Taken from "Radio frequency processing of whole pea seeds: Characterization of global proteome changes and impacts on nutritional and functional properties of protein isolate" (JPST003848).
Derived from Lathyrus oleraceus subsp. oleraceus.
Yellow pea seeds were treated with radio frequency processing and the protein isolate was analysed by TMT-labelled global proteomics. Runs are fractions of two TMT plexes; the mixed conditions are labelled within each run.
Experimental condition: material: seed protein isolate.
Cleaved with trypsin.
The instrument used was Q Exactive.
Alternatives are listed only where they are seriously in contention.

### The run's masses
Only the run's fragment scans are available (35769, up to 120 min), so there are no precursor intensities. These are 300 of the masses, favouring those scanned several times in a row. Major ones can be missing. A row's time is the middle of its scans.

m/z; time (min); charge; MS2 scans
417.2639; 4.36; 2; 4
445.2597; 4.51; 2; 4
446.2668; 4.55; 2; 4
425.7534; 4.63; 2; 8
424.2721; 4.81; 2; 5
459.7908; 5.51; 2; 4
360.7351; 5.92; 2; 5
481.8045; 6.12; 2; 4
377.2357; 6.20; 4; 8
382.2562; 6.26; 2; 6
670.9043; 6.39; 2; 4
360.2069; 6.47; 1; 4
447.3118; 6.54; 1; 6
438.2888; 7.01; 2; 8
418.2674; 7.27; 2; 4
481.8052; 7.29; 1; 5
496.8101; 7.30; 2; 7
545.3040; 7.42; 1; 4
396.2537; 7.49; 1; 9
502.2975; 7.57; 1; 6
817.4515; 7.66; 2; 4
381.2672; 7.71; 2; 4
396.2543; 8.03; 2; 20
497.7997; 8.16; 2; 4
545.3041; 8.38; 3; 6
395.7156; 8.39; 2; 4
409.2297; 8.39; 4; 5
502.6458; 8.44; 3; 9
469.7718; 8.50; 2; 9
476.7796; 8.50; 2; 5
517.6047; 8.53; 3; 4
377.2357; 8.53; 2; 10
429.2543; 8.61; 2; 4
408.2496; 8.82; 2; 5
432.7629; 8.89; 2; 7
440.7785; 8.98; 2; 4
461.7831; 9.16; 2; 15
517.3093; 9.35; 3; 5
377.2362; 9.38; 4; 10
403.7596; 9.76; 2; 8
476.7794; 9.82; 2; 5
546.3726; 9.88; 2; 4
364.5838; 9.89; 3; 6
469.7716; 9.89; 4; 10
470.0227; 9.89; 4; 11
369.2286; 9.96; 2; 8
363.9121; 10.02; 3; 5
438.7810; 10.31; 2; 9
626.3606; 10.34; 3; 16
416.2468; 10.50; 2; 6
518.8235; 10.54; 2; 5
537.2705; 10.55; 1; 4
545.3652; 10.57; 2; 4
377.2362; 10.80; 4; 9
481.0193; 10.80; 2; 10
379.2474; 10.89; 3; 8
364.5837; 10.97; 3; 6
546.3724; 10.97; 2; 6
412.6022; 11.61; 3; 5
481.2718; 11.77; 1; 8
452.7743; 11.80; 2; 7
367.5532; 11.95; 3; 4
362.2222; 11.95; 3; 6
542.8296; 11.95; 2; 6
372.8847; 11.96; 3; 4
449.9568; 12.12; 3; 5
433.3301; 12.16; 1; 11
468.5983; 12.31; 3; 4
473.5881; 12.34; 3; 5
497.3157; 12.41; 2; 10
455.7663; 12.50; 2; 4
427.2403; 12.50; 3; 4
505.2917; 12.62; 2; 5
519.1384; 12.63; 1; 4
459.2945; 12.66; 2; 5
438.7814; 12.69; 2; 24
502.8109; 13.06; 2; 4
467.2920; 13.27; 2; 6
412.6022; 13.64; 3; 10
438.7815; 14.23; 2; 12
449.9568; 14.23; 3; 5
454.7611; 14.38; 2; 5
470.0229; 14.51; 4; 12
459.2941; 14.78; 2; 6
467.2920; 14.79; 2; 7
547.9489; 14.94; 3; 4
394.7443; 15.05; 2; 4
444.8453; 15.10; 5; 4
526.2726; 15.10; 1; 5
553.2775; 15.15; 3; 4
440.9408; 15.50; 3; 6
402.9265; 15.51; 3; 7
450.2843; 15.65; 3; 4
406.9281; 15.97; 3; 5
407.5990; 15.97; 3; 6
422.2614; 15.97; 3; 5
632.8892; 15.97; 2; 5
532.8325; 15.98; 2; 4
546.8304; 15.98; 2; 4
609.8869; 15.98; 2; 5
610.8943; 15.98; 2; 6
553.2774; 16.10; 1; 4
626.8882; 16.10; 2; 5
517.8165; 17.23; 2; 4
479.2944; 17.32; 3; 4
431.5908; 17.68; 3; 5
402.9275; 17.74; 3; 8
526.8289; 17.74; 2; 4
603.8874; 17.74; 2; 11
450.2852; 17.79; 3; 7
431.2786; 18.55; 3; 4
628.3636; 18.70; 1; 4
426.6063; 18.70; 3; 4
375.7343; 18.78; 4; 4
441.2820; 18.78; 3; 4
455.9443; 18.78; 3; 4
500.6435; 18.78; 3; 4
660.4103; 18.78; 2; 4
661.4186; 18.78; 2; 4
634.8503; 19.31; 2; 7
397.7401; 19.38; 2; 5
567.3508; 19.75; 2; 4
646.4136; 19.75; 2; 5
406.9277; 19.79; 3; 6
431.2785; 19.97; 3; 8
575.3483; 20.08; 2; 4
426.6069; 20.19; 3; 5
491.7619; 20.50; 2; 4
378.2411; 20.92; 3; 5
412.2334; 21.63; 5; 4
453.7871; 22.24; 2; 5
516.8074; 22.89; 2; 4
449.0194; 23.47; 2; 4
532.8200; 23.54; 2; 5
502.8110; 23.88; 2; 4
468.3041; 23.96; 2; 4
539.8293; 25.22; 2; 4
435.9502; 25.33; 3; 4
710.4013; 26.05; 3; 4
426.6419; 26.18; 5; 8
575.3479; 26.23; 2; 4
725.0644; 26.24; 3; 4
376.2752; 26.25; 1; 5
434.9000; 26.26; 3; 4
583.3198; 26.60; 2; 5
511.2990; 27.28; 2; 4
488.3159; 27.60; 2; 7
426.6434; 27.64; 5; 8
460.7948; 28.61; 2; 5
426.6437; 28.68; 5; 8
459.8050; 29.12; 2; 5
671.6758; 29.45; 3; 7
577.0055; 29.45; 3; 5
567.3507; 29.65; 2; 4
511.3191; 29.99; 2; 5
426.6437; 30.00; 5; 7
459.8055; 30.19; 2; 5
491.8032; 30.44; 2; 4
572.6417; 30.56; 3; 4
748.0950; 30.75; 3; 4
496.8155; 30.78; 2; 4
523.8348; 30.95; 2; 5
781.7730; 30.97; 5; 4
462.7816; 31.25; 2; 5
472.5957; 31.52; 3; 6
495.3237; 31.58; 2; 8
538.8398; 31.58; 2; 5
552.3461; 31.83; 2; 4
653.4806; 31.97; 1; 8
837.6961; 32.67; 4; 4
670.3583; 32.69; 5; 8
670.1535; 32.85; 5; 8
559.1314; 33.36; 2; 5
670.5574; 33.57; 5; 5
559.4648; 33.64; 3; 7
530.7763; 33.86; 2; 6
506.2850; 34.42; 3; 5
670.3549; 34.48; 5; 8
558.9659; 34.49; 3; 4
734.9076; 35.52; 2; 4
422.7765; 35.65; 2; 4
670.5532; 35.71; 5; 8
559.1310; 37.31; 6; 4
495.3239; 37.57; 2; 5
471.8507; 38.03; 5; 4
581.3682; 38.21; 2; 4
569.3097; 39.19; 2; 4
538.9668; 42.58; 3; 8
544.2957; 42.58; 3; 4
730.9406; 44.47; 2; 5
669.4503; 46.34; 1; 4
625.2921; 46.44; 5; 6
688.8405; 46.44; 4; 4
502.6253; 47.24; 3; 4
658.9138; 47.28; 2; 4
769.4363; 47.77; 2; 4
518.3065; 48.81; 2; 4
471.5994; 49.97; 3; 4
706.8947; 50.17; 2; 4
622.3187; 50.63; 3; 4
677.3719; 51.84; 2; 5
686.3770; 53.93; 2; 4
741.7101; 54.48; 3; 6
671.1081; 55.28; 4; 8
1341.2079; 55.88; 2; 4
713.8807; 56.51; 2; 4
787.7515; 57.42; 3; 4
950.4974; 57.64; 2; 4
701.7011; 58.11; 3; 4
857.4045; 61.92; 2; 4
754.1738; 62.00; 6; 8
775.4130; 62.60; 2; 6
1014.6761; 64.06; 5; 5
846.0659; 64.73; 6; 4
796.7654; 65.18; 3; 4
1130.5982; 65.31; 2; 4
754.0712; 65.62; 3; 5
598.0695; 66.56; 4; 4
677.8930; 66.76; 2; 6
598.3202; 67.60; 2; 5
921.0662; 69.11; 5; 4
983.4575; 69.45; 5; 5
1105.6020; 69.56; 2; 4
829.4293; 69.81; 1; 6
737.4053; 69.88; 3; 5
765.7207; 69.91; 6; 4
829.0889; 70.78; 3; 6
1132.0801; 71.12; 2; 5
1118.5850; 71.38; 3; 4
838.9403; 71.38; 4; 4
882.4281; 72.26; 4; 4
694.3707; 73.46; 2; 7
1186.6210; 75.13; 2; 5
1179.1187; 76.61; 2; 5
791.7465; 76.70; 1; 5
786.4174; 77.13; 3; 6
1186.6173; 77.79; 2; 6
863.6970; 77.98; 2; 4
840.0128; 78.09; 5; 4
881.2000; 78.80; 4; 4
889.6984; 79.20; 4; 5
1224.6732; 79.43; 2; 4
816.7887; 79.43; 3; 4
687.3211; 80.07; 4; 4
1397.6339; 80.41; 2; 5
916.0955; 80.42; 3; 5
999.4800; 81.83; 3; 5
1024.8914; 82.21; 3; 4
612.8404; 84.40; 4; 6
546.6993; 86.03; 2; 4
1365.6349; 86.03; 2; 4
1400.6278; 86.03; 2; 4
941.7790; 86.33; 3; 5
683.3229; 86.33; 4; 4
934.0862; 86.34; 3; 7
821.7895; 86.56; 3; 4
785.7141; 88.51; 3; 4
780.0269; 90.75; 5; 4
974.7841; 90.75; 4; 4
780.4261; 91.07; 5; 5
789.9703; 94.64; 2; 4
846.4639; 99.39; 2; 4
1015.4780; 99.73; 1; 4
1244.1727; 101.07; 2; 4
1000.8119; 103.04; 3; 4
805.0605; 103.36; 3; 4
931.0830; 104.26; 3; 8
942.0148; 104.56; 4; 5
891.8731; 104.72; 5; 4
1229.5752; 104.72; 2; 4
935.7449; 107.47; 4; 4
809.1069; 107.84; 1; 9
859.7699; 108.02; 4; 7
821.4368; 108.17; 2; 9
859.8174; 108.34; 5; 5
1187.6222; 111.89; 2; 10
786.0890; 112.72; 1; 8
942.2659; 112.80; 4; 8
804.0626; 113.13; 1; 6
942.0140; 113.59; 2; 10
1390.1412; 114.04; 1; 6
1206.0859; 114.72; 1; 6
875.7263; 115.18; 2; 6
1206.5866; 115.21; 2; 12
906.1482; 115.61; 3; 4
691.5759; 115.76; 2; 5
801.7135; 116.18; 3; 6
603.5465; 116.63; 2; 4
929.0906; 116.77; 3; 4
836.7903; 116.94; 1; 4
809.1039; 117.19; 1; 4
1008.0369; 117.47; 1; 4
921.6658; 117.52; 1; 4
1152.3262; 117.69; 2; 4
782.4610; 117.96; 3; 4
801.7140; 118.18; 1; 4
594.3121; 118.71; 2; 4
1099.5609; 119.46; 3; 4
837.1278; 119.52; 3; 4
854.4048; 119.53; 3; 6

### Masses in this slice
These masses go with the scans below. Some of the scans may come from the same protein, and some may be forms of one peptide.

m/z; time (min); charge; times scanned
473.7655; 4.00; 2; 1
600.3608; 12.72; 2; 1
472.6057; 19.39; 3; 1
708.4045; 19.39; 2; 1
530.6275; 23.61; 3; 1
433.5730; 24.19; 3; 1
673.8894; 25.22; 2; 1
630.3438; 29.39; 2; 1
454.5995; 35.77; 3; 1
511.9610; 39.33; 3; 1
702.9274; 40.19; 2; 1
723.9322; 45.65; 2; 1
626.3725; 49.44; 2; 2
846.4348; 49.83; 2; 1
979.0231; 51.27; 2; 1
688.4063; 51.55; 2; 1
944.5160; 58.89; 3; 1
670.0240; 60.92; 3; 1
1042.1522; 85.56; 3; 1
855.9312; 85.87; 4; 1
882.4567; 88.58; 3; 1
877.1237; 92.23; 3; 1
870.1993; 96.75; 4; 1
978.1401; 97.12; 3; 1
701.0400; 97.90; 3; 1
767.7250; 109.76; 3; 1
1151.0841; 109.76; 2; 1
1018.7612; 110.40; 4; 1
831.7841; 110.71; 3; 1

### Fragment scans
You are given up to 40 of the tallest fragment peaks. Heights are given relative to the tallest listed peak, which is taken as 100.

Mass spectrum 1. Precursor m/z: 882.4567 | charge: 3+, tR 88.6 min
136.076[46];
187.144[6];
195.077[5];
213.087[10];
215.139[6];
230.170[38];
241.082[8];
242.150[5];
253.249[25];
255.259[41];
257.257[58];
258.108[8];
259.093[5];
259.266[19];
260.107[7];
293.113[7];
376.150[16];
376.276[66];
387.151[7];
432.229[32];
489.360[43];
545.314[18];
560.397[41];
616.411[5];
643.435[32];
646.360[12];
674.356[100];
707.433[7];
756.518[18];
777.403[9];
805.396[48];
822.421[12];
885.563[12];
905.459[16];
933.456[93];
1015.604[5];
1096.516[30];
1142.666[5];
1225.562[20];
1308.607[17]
Peak identities:
y1	376.276
y2	489.360
y3	560.397
y4	707.433
b2	432.229
b3	545.314
b4	674.356
b5	805.396
b6	933.456
b7	1096.516
b8	1225.562
y4-CH4SO	643.435
y5-CH4SO	756.518
y6-CH4SO	885.563
y8-CH4SO	1142.666
b9-H2O	1308.607
a4	646.360
a5	777.403
a6	905.459
internal-TL-CO	187.144
internal-TL	215.139
internal-EE-H2O	241.082
internal-LQ	242.150
internal-QE	258.108
internal-EE	259.093
internal-MQ	260.107
internal-YE	293.113
internal-QEE	387.151
imm. Y	136.076
cleaved tag	230.170
Best candidate: [TMT6plex]-SDLEMQYETLQEELM[Oxidation]ALK[TMT6plex] [confident]

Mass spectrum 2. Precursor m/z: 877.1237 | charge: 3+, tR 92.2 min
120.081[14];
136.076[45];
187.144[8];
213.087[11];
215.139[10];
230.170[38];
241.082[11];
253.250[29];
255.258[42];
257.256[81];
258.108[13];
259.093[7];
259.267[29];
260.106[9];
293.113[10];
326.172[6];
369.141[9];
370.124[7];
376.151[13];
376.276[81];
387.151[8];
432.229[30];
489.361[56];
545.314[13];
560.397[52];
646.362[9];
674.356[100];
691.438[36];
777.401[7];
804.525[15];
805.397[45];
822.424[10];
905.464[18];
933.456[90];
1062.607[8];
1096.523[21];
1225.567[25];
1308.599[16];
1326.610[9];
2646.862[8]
Relative to scan 1, this peptide measures about 16.00 Da lighter. The peaks in common include that scan's b4, b5, b6, b7, b8, y1, y2 and y3. Shifted by that mass: scan 1's y4 to 691.438.
Peak identities:
y1	376.276
y2	489.361
y3	560.397
y4	691.438
y5	804.525
y7	1062.607
b2	432.229
b3	545.314
b4	674.356
b5	805.397
b6	933.456
b7	1096.523
b8	1225.567
b9	1326.610
b9-H2O	1308.599
a4	646.362
a5	777.401
a6	905.464
internal-TL-CO	187.144
internal-TL	215.139
internal-EE-H2O	241.082
internal-QE	258.108
internal-EE	259.093
internal-MQ	260.106
internal-YE	293.113
internal-QEE-H2O	369.141
internal-QEE	387.151
imm. Y	136.076
cleaved tag	230.170
Best candidate: [TMT6plex]-SDLEMQYETLQEELMALK[TMT6plex] [confident]

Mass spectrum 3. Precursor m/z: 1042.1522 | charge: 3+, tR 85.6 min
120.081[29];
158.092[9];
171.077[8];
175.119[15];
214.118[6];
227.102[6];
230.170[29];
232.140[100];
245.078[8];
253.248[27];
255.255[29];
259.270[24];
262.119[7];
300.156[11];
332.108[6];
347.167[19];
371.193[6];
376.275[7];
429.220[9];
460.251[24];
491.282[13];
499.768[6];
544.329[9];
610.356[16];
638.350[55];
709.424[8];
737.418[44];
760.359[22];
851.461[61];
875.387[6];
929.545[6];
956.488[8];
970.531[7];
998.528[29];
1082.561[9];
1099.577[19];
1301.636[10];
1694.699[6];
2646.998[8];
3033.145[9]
Peak identities:
y1	175.119
y2	232.140
y3	347.167
y4	460.251
y7	760.359
y8	875.387
b3	491.282
b4	638.350
b5	737.418
b6	851.461
b7	998.528
b8	1099.577
b10	1301.636
y1-NH3	158.092
b8-NH3	1082.561
a4	610.356
a5	709.424
a7	970.531
internal-VN	214.118
internal-DE	245.078
internal-NF	262.119
internal-SDE	332.108
imm. F	120.081
cleaved tag	230.170
Best candidate: [TMT6plex]-GFGFVNFTSDESATSALSAMDGQDLN[Deamidated]GR [probable]

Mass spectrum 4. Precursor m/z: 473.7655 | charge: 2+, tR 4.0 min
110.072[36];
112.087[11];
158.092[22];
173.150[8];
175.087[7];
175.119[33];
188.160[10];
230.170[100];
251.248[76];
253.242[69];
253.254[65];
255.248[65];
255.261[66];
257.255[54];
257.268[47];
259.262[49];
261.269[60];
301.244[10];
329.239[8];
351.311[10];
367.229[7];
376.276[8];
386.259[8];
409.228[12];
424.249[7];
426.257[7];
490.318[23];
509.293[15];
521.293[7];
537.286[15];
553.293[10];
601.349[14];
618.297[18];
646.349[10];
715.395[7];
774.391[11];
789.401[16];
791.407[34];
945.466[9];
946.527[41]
Peak identities:
y1	175.119
y6	618.297
b1	329.239
b2	386.259
b4	601.349
b5	715.395
y1-NH3	158.092
a1	301.244
parent	946.527
imm. R-NH3	112.087
cleaved tag	230.170
Best candidate: [TMT6plex]-VGSQNGR [probable]

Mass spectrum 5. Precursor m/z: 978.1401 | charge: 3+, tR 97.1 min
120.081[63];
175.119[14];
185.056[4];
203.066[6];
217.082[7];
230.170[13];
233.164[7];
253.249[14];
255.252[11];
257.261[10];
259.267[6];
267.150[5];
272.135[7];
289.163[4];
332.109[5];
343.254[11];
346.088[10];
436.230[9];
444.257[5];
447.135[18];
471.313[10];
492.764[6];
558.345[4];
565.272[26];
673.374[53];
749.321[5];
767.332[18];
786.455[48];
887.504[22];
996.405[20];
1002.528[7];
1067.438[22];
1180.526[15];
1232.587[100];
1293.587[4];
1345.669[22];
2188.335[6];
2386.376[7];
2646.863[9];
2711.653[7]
Peak identities:
y1	175.119
y2	289.163
y3	436.230
y4	565.272
y6	767.332
y8	996.405
y9	1067.438
y10	1180.526
b1	343.254
b2	471.313
b3	558.345
b4	673.374
b5	786.455
b6	887.504
b7	1002.528
b9	1232.587
b10	1345.669
y2-NH3	272.135
y6-H2O	749.321
internal-SD-H2O	185.056
internal-SD	203.066
internal-TD	217.082
internal-TDD	332.109
internal-DDD	346.088
internal-TDDD	447.135
imm. F	120.081
cleaved tag	230.170
Best candidate: [TMT6plex]-LQSDLTDDDLFFLLANDSDEFNR [confident]

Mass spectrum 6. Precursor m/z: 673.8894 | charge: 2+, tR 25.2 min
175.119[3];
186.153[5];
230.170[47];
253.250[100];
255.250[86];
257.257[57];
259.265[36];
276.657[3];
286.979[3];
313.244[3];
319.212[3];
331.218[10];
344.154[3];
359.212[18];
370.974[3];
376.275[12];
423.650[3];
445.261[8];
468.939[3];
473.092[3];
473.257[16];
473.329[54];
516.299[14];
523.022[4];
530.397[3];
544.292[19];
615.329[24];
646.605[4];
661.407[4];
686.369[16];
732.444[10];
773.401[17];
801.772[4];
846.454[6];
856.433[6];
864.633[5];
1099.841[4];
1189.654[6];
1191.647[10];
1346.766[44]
Peak identities:
y1	376.275
y2	473.329
y4	661.407
y5	732.444
b1	359.212
b2	473.257
b3	544.292
b4	615.329
b5	686.369
b6	773.401
b7-H2O	856.433
a1	331.218
a2	445.261
a3	516.299
parent	1346.766
cleaved tag	230.170
Best candidate: [TMT6plex]-ENAAASTPK[TMT6plex] [confident]

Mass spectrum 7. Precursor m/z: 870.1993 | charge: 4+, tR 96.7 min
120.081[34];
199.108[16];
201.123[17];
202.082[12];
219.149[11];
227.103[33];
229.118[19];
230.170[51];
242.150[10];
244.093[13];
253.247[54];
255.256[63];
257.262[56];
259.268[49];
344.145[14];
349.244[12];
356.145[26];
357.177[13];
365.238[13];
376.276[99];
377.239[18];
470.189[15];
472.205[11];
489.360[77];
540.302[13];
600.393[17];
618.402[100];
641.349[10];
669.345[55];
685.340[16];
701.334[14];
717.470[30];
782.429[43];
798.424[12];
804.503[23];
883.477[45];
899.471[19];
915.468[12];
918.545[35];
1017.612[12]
Peak identities: no ion series assigned
Best candidate: no reliable match

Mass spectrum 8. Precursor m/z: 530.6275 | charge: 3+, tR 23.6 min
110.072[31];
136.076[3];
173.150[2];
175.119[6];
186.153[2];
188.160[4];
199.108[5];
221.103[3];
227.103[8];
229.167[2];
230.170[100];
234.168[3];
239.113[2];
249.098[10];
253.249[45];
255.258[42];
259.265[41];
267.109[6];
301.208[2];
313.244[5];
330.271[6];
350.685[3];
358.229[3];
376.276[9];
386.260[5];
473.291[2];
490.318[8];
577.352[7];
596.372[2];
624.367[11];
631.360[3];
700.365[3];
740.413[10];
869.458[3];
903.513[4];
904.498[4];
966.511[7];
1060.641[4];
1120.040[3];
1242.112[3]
Peak identities: no ion series assigned
Best candidate: none found

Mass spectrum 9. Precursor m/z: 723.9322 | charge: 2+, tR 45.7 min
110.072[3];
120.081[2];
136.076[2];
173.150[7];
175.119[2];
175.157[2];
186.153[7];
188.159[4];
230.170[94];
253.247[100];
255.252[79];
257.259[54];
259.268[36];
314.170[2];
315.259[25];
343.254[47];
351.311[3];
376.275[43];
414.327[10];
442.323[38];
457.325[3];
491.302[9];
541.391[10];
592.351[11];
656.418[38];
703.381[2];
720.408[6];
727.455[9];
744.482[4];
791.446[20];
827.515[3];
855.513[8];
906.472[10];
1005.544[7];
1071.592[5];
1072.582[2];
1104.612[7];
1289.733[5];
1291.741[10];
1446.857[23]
Peak identities:
y1	376.275
y2	491.302
y3	592.351
y4	720.408
y5	791.446
y6	906.472
y7	1005.544
y8	1104.612
b1	343.254
b2	442.323
b3	541.391
b4	656.418
b5	727.455
b6	855.513
b8	1071.592
y4-NH3	703.381
a1	315.259
a2	414.327
a6	827.515
parent	1446.857
internal-VVD	314.170
cleaved tag	230.170
Best candidate: [TMT6plex]-LVVDAQTDK[TMT6plex] [confident]

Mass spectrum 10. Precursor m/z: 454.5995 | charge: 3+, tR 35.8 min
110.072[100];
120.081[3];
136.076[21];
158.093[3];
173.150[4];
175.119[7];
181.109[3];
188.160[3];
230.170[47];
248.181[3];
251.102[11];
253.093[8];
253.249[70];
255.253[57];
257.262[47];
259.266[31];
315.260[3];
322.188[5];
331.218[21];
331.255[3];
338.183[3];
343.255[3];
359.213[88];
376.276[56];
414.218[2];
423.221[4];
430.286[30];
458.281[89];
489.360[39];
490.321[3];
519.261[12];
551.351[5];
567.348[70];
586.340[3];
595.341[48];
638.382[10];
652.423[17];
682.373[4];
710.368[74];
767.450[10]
Peak identities:
y1	376.276
y2	489.360
y3	652.423
y4	767.450
b1	359.213
b2	458.281
b3	595.341
b4	710.368
a1	331.218
a2	430.286
a3	567.348
a4	682.373
internal-HD	253.093
imm. H	110.072
imm. Y	136.076
cleaved tag	230.170
Best candidate: [TMT6plex]-EVHDYLK[TMT6plex] [confident]

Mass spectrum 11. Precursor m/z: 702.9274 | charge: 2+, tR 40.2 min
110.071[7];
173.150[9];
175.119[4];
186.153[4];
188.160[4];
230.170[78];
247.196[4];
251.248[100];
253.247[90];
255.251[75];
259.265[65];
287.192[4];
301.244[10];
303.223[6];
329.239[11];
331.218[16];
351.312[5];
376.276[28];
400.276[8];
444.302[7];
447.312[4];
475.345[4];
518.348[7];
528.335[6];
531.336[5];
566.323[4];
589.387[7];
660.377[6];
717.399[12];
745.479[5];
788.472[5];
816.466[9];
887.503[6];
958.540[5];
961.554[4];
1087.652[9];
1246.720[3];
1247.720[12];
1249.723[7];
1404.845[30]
Peak identities:
y1	376.276
y2	447.312
y3	518.348
y4	589.387
y6	745.479
y8	961.554
b1	331.218
b2	444.302
b3	531.336
b4	660.377
b5	717.399
b6	816.466
b7	887.503
b8	958.540
a1	303.223
a6	788.472
parent	1404.845
cleaved tag	230.170
Best candidate: [TMT6plex]-TISEGVAAAK[TMT6plex] [confident]

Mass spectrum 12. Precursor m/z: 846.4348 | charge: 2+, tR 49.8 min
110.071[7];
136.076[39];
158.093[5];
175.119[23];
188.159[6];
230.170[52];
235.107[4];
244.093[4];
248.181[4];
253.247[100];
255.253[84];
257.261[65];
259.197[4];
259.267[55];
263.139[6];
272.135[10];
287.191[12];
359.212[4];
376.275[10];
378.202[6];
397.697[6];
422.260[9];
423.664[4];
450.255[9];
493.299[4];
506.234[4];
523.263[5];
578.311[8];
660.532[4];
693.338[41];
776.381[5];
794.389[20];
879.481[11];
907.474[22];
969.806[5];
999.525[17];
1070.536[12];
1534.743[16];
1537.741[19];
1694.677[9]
Peak identities:
y1	175.119
y4	523.263
y8	999.525
b1	287.191
b2	450.255
b3	578.311
b4	693.338
b5	794.389
b6	907.474
b7	1070.536
y1-NH3	158.093
y2-NH3	272.135
y4-NH3	506.234
b5-H2O	776.381
a1	259.197
a2	422.260
a6	879.481
internal-TLY	378.202
imm. Y	136.076
cleaved tag	230.170
Best candidate: [TMT6plex]-GYQDTLYVYANR [confident]

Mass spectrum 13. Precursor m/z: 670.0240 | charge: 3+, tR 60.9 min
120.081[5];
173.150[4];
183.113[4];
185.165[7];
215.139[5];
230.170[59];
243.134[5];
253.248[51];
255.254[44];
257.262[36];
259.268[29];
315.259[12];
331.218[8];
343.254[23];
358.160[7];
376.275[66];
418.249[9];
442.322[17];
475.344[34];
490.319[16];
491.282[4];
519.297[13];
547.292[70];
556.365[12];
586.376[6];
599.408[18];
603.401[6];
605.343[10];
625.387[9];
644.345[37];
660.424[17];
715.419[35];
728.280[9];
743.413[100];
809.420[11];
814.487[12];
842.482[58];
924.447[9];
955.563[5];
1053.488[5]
Peak identities:
y1	376.275
y2	475.344
y3	603.401
y4	660.424
y5	809.420
y6	924.447
y7	1053.488
b1	331.218
b2	418.249
b3	547.292
b4	644.345
b5	743.413
b6	842.482
b7	955.563
y3-NH3	586.376
a3	519.297
a5	715.419
a6	814.487
internal-IE-CO	215.139
internal-IE	243.134
internal-IED	358.160
cleaved tag	230.170
Best candidate: [+229.1629]-TSEPVVIEDC[+45.9877]GQVK[+229.1629] [probable]

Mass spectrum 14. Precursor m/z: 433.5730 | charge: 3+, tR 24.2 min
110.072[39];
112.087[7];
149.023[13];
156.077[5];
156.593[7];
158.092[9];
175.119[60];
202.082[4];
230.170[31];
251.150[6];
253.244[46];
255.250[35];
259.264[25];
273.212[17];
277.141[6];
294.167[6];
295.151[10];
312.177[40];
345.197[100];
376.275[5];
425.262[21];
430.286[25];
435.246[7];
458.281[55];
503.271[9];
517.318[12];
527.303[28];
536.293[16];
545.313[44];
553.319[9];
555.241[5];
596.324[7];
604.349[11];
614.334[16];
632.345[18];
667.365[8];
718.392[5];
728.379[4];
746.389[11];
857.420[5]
Peak identities:
y1	175.119
y2	312.177
y2++	156.593
y3	425.262
y4	553.319
y5	667.365
b1	345.197
b2	458.281
b3	545.313
b4	632.345
b5	746.389
y1-NH3	158.092
y2-H2O	294.167
y2-NH3	295.151
y4-NH3	536.293
b3-H2O	527.303
b4-H2O	614.334
b5-H2O	728.379
b6-NH3	857.420
a2	430.286
a3	517.318
a4	604.349
a5	718.392
internal-SN	202.082
internal-LH	251.150
imm. H	110.072
imm. R-NH3	112.087
cleaved tag	230.170
Best candidate: [TMT6plex]-DLSSNQLHR [confident]

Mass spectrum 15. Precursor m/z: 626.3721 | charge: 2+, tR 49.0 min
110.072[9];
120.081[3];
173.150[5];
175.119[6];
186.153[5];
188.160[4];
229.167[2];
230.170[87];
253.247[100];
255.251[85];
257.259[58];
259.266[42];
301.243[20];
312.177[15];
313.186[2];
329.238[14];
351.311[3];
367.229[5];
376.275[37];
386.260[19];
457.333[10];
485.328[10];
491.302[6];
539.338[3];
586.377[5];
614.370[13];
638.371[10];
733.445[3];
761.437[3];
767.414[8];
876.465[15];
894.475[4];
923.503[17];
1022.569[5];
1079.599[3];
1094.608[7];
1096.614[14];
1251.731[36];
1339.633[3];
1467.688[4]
Peak identities:
y1	376.275
y2	491.302
y3	638.371
y4	767.414
y6	923.503
b1	329.238
b2	386.260
b3	485.328
b4	614.370
b5	761.437
b6	876.465
a1	301.243
a3	457.333
a4	586.377
a5	733.445
parent	1251.731
imm. F	120.081
cleaved tag	230.170
Best candidate: [TMT6plex]-VGVEFDK[TMT6plex] [confident]

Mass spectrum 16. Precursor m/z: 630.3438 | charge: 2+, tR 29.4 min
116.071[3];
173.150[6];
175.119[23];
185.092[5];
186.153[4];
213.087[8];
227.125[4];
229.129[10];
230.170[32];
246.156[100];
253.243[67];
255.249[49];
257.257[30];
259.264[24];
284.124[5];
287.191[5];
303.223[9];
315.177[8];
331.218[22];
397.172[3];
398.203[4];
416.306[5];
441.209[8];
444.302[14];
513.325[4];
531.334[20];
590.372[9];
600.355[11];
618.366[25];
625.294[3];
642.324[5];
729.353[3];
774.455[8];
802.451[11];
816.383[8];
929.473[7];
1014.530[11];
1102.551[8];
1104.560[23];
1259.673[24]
Peak identities:
y1	175.119
y2	246.156
y6	642.324
y7	729.353
y8	816.383
y9	929.473
b1	331.218
b2	444.302
b3	531.334
b4	618.366
b6	802.451
b8	1014.530
y2-NH3	229.129
y4-NH3	441.209
y6-NH3	625.294
b3-H2O	513.325
b4-H2O	600.355
a1	303.223
a2	416.306
a4	590.372
a6	774.455
parent	1259.673
internal-SP	185.092
internal-PD	213.087
internal-PDA	284.124
internal-PSPD	397.172
cleaved tag	230.170
Best candidate: [TMT6plex]-TLSSPSPDAR [confident]

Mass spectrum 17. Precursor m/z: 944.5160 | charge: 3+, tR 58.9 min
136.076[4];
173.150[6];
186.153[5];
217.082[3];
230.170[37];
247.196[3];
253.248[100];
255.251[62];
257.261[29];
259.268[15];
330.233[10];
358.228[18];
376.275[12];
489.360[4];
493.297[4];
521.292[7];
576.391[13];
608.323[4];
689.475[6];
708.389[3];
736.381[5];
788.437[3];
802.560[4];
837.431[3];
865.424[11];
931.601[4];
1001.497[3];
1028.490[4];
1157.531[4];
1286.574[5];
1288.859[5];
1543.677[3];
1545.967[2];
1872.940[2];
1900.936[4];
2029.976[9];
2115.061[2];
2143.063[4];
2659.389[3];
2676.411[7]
Peak identities:
y1	376.275
y2	489.360
y3	576.391
y4	689.475
y5	802.560
y6	931.601
y7	1288.859
y9	1545.967
b1	358.228
b2	521.292
b3	608.323
b4	736.381
b5	865.424
b6	1028.490
b7	1157.531
b8	1286.574
b10	1543.677
b11	1900.936
b12	2029.976
b13	2143.063
a1	330.233
a2	493.297
a4	708.389
a5	837.431
a11	1872.940
a13	2115.061
imm. Y	136.076
cleaved tag	230.170
Best candidate: [TMT6plex]-QYSQEYEEQEK[TMT6plex]ELISLK[TMT6plex] [confident]

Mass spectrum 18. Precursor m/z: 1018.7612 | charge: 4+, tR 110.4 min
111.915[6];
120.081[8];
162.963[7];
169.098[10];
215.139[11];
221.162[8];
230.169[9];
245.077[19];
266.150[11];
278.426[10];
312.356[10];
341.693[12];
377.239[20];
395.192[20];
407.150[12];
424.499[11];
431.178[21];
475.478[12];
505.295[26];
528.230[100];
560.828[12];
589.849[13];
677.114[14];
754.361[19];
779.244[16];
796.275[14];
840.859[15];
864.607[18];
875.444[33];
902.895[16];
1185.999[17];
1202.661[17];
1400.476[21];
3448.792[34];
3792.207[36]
Peak identities:
y4	431.178
y5	528.230
b1	377.239
b2	505.295
b6	875.444
b9	1202.661
y2-H2O	245.077
internal-PPA	266.150
internal-PPAE	395.192
imm. F	120.081
cleaved tag	230.169
Best candidate: [TMT6plex]-FQPESGLTLTSDGILGPFGSDLPEEGLDLSEIPPAED [possible]

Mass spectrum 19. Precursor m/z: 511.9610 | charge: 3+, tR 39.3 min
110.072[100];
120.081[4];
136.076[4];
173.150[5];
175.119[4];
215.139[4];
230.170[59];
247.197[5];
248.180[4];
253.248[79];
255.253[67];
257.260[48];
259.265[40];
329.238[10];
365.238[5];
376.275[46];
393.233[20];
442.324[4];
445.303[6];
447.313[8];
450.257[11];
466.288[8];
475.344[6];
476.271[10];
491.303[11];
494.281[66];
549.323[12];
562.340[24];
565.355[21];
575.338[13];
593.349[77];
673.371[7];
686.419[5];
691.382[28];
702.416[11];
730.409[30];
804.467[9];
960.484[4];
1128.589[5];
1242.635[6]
Peak identities:
y1	376.275
y2	491.303
y3	562.340
y4	691.382
y5	804.467
b1	393.233
b2	494.281
b3	593.349
b4	730.409
y4-H2O	673.371
b2-H2O	476.271
b3-H2O	575.338
a1	365.238
a2	466.288
a3	565.355
a4	702.416
imm. H	110.072
imm. Y	136.076
cleaved tag	230.170
Best candidate: [TMT6plex]-YTVHIEADK[TMT6plex] [confident]

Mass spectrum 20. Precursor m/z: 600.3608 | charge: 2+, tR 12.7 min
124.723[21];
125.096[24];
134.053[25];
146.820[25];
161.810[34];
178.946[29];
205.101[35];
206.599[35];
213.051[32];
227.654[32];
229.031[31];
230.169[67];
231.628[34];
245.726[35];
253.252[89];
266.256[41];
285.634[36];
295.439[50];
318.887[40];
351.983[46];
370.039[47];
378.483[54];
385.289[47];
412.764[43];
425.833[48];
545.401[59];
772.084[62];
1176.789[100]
Peak identities: no ion series assigned
Best candidate: unidentified

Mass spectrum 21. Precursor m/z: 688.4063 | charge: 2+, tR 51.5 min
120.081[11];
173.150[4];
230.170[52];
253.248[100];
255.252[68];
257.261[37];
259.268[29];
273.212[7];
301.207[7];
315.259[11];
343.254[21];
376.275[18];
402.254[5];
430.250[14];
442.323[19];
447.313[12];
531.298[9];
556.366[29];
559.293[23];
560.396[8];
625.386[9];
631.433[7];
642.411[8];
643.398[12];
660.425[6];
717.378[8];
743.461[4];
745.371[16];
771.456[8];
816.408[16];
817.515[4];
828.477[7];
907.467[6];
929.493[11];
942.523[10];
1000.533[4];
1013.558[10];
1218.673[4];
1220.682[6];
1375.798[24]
Peak identities:
y1	376.275
y2	447.313
y3	560.396
y4	631.433
y5	817.515
b1	301.207
b2	430.250
b3	559.293
b4	745.371
b5	816.408
b6	929.493
b7	1000.533
a1	273.212
a2	402.254
a3	531.298
a4	717.378
parent	1375.798
cleaved tag	230.170
Best candidate: [TMT6plex]-AEEWALAK[TMT6plex] [confident]

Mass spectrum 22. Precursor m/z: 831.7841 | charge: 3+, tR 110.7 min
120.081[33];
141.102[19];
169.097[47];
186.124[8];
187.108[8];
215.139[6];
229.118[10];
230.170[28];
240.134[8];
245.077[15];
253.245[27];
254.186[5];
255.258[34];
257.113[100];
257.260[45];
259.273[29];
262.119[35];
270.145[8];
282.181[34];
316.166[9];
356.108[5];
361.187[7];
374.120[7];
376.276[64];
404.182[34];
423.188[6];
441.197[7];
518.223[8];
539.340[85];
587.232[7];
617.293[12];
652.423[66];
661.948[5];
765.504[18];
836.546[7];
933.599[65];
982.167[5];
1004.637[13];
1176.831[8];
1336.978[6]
Peak identities: no ion series assigned
Best candidate: no confident match

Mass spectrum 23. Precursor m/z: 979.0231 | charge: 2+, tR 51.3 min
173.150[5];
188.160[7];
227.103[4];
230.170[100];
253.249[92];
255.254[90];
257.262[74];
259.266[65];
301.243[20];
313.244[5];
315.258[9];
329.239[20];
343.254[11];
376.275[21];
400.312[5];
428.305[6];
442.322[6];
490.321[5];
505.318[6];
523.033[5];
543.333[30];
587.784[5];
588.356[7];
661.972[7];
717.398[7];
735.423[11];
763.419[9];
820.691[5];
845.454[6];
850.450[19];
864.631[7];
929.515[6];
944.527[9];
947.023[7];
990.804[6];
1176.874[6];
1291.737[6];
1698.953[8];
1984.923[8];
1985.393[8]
Peak identities:
y1	376.275
y2	505.318
b1	329.239
b2	428.305
b3	543.333
b5	763.419
b6	850.450
y3-CH4SO	588.356
y4-CH4SO	717.398
y5-CH4SO	845.454
y6-CH4SO	944.527
a1	301.243
a2	400.312
a5	735.423
parent-CH4SO++	947.023
cleaved tag	230.170
Best candidate: [TMT6plex]-VVDGYSVVQEM[Oxidation]EK[TMT6plex] [confident]

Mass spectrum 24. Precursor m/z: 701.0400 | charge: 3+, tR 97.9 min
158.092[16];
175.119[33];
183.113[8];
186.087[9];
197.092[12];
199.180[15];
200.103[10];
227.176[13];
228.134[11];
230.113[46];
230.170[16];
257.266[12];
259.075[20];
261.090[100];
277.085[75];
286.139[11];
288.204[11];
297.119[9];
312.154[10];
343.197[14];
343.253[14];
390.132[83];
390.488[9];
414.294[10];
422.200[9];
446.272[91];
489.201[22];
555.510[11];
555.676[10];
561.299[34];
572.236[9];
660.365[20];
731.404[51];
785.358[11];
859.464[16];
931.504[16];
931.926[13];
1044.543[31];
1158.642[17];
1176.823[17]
Peak identities:
y1	175.119
y2	288.204
y4	446.272
y5	561.299
y6	660.365
y7	731.404
y8	859.464
y10	1044.543
b2	261.090
b3	390.132
b4	489.201
y1-NH3	158.092
b2-CH4SO	197.092
b5-H2O	572.236
internal-NA	186.087
internal-IL-CO	199.180
internal-AQ	200.103
internal-IL	227.176
internal-LN	228.134
internal-TQ	230.113
internal-M[Oxidation]E-H2O	259.075
internal-M[Oxidation]E	277.085
internal-AVD	286.139
internal-TQI	343.197
Best candidate: [Acetyl]-AM[Oxidation]EVTQILLNAQAVDASLR [confident]

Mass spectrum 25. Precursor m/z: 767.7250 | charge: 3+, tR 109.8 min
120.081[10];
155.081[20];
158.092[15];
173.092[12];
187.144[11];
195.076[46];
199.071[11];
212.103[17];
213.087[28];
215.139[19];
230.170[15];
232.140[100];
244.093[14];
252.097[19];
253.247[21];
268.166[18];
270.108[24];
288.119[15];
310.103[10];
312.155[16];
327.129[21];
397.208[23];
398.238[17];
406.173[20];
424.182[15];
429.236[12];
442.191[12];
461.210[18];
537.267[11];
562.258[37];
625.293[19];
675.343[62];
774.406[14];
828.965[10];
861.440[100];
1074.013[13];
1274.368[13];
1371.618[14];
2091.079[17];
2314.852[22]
Peak identities:
y2	232.140
y4	461.210
y5	562.258
y6	675.343
y7	774.406
y8	861.440
b3	288.119
b5	442.191
y1-NH3	158.092
b2-H2O	213.087
b3-H2O	270.108
b5-H2O	424.182
b6-H2O	537.267
internal-GP	155.081
internal-TI-CO	187.144
internal-GPG	212.103
internal-TI	215.139
internal-DQ	244.093
internal-PGL	268.166
internal-PGLE	397.208
internal-ESLV	429.236
Best candidate: [Acetyl]-STGPGLESLVDQTISVITNDGR [probable]

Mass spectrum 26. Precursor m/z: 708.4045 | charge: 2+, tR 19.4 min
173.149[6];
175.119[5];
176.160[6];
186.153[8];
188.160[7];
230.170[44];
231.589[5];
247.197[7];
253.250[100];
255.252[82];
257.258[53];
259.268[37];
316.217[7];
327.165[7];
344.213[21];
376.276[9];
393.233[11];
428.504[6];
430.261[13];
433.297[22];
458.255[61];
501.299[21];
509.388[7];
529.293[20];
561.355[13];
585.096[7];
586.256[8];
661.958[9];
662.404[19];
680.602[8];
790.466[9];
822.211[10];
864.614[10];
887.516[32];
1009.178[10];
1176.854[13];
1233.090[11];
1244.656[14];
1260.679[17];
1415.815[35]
Peak identities:
y1	376.276
y2	433.297
y3	561.355
y4	662.404
y5	790.466
y6	887.516
b1	344.213
b2	458.255
b3	529.293
a1	316.217
a2	430.261
a3	501.299
internal-PQT	327.165
cleaved tag	230.170
Best candidate: [TMT6plex]-NNAPQTQGK[TMT6plex] [confident]

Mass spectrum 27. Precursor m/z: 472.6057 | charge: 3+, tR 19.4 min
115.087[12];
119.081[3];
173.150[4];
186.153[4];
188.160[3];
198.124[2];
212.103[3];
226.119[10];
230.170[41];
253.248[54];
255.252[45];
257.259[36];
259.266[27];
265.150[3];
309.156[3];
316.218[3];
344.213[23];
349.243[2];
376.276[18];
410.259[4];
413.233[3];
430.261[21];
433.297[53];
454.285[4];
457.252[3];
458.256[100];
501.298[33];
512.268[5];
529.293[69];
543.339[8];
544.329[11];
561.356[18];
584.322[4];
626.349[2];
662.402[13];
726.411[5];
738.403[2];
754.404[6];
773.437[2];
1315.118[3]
The same neutral mass as scan 26, in a different charge state and at about the same time. Recurring here: that scan's b1, b2, b3, y1, y2, y3 and y4.
Peak identities:
y1	376.276
y2	433.297
y3	561.356
y4	662.402
b1	344.213
b2	458.256
b3	529.293
b4	626.349
b5	754.404
y3-NH3	544.329
y5-NH3	773.437
b3-NH3	512.268
a1	316.218
a2	430.261
a3	501.298
a5	726.411
internal-PQ-CO	198.124
internal-PQ	226.119
cleaved tag	230.170
Best candidate: [TMT6plex]-NNAPQTQGK[TMT6plex] [confident]

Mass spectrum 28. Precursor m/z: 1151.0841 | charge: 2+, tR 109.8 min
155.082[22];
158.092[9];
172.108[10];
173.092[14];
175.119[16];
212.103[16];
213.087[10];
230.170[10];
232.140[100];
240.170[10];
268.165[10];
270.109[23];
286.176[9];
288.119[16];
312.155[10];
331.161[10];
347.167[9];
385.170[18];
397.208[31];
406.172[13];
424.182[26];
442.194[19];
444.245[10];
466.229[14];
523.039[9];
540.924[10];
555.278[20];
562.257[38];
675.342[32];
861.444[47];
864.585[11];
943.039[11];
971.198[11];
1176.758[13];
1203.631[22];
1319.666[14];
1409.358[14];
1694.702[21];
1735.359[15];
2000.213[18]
The same neutral mass as scan 25, at another charge and at about the same time. Shared peaks include scan 25's b3, b5, y2, y5, y6 and y8.
Peak identities:
y1	175.119
y2	232.140
y3	347.167
y5	562.257
y6	675.342
y8	861.444
y11	1203.631
b3	288.119
b4	385.170
b5	442.194
b6	555.278
y1-NH3	158.092
b2-H2O	213.087
b3-H2O	270.109
b5-H2O	424.182
internal-GP	155.082
internal-GPG	212.103
internal-PGL	268.165
internal-PGLE	397.208
Best candidate: [Acetyl]-STGPGLESLVDQTISVITNDGR [confident]

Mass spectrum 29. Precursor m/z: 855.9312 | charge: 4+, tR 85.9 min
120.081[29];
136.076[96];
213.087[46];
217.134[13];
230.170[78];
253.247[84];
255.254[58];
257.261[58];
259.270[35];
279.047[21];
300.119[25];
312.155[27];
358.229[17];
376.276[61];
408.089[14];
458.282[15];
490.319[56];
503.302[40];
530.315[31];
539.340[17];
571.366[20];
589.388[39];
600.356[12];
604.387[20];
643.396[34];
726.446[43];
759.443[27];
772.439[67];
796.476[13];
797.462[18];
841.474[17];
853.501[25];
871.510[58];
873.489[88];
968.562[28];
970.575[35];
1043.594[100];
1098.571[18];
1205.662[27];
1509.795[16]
Peak identities:
y1	376.276
y2	490.319
y3	589.388
y4	726.446
y5	841.474
y7	1098.571
b1	358.229
b3	530.315
b4	643.396
b5	772.439
b6	873.489
b8	1043.594
b7-H2O	968.562
internal-PD	213.087
internal-C[+45.9877]E	279.047
internal-SPD	300.119
internal-PDV	312.155
internal-C[+45.9877]EE	408.089
imm. Y	136.076
cleaved tag	230.170
Best candidate: [+229.1629]-QATLETLGYIC[+45.9877]EEVSPDVVEQDHVNK[+229.1629] [probable]

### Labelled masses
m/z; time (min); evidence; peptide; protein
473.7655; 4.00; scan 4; [TMT6plex]-VGSQNGR; Peptidyl-prolyl cis-trans isomerase (A0A9D5ATP2)
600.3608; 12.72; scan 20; unknown; -
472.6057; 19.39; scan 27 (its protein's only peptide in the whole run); [TMT6plex]-NNAPQTQGK[TMT6plex]; Uncharacterized protein (A0A9D4VH50) (rests on one peptide)
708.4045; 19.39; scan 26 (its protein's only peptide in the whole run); [TMT6plex]-NNAPQTQGK[TMT6plex]; Uncharacterized protein (A0A9D4VH50) (rests on one peptide)
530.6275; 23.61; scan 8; unknown; -
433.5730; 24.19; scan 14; [TMT6plex]-DLSSNQLHR; Importin subunit beta-1 (A0A9D4ZUS0)
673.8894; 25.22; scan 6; [TMT6plex]-ENAAASTPK[TMT6plex]; Histone H2A.1 (P25470)
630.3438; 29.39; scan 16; [TMT6plex]-TLSSPSPDAR; Importin subunit beta-1 (A0A9D4ZUS0)
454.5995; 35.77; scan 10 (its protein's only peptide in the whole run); [TMT6plex]-EVHDYLK[TMT6plex]; Vacuolar protein sorting-associated protein 29 (A0A9D4WPS1) (rests on one peptide)
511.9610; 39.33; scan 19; [TMT6plex]-YTVHIEADK[TMT6plex]; Puromycin-sensitive aminopeptidase (A0A9D4ZV57)
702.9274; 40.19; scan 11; [TMT6plex]-TISEGVAAAK[TMT6plex]; a variant or close relative of Pectinesterase (A0A9D4VGH9)
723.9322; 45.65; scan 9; [TMT6plex]-LVVDAQTDK[TMT6plex]; Glutathione reductase, cytosolic (Q43621)
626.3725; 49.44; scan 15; [TMT6plex]-VGVEFDK[TMT6plex]; Glutathione reductase, cytosolic (Q43621)
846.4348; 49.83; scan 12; [TMT6plex]-GYQDTLYVYANR; Pectinesterase (A0A9D4VGH9)
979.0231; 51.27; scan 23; [TMT6plex]-VVDGYSVVQEM[Oxidation]EK[TMT6plex]; Peptidyl-prolyl cis-trans isomerase (A0A9D5ATP2)
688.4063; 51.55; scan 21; [TMT6plex]-AEEWALAK[TMT6plex]; 60S ribosomal protein L7-4 (A0A9D4VZF6)
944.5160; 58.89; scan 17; [TMT6plex]-QYSQEYEEQEK[TMT6plex]ELISLK[TMT6plex]; 60S ribosomal protein L7-4 (A0A9D4VZF6)
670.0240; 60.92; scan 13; [+229.1629]-TSEPVVIEDC[+45.9877]GQVK[+229.1629]; Peptidyl-prolyl cis-trans isomerase (A0A9D5ATP2)
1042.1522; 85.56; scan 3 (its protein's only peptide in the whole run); [TMT6plex]-GFGFVNFTSDESATSALSAMDGQDLN[Deamidated]GR; Glycine-rich RNA-binding protein (P93486) (rests on one peptide)
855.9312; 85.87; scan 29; [+229.1629]-QATLETLGYIC[+45.9877]EEVSPDVVEQDHVNK[+229.1629]; Importin subunit beta-1 (A0A9D4ZUS0)
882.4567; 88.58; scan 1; [TMT6plex]-SDLEMQYETLQEELM[Oxidation]ALK[TMT6plex]; KRT9 of Homo sapiens (or a close relative), a contaminant
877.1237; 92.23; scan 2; [TMT6plex]-SDLEMQYETLQEELMALK[TMT6plex]; KRT9 of Homo sapiens (or a close relative), a contaminant
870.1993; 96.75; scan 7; unknown; -
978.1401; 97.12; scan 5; [TMT6plex]-LQSDLTDDDLFFLLANDSDEFNR; Puromycin-sensitive aminopeptidase (A0A9D4ZV57)
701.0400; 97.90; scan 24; [Acetyl]-AM[Oxidation]EVTQILLNAQAVDASLR; Importin subunit beta-1 (A0A9D4ZUS0)
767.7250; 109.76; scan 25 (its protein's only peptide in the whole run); [Acetyl]-STGPGLESLVDQTISVITNDGR; LSM8 (rests on one peptide)
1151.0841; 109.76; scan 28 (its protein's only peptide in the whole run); [Acetyl]-STGPGLESLVDQTISVITNDGR; LSM8 (rests on one peptide)
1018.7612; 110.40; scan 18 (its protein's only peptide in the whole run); [TMT6plex]-FQPESGLTLTSDGILGPFGSDLPEEGLDLSEIPPAED (uncertain); Small ribosomal subunit protein bS1c (A0A9D5BN94), if the peptide is right (rests on one peptide)
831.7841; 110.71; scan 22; unknown; -

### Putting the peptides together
- Scans 4, 13 and 23: 3 peptides of Peptidyl-prolyl cis-trans isomerase (KIW84_030269, A0A9D5ATP2). These scans cover residues 168-201 of its 203 residues.
- Scans 5 and 19: 2 peptides of Puromycin-sensitive aminopeptidase (KIW84_070865, A0A9D4ZV57). These scans cover residues 238-246 and 652-674 of its 981 residues.
- Scans 9 and 15: 2 peptides of Glutathione reductase, cytosolic (Q43621). These scans cover residues 309-315 and 425-433 of its 498 residues.
- Scans 11 and 12: 2 peptides of Pectinesterase (KIW84_070320, A0A9D4VGH9) or of its close relatives.
- Scans 14, 16, 24 and 29: 4 peptides of Importin subunit beta-1 (KIW84_070679, A0A9D4ZUS0). These scans cover residues 2-20, 100-109, 149-174 and 697-705 of its 873 residues.
- Scans 17 and 21: 2 peptides of 60S ribosomal protein L7-4 (KIW84_076895, A0A9D4VZF6). These scans cover residues 20-27 and 51-67 of its 243 residues.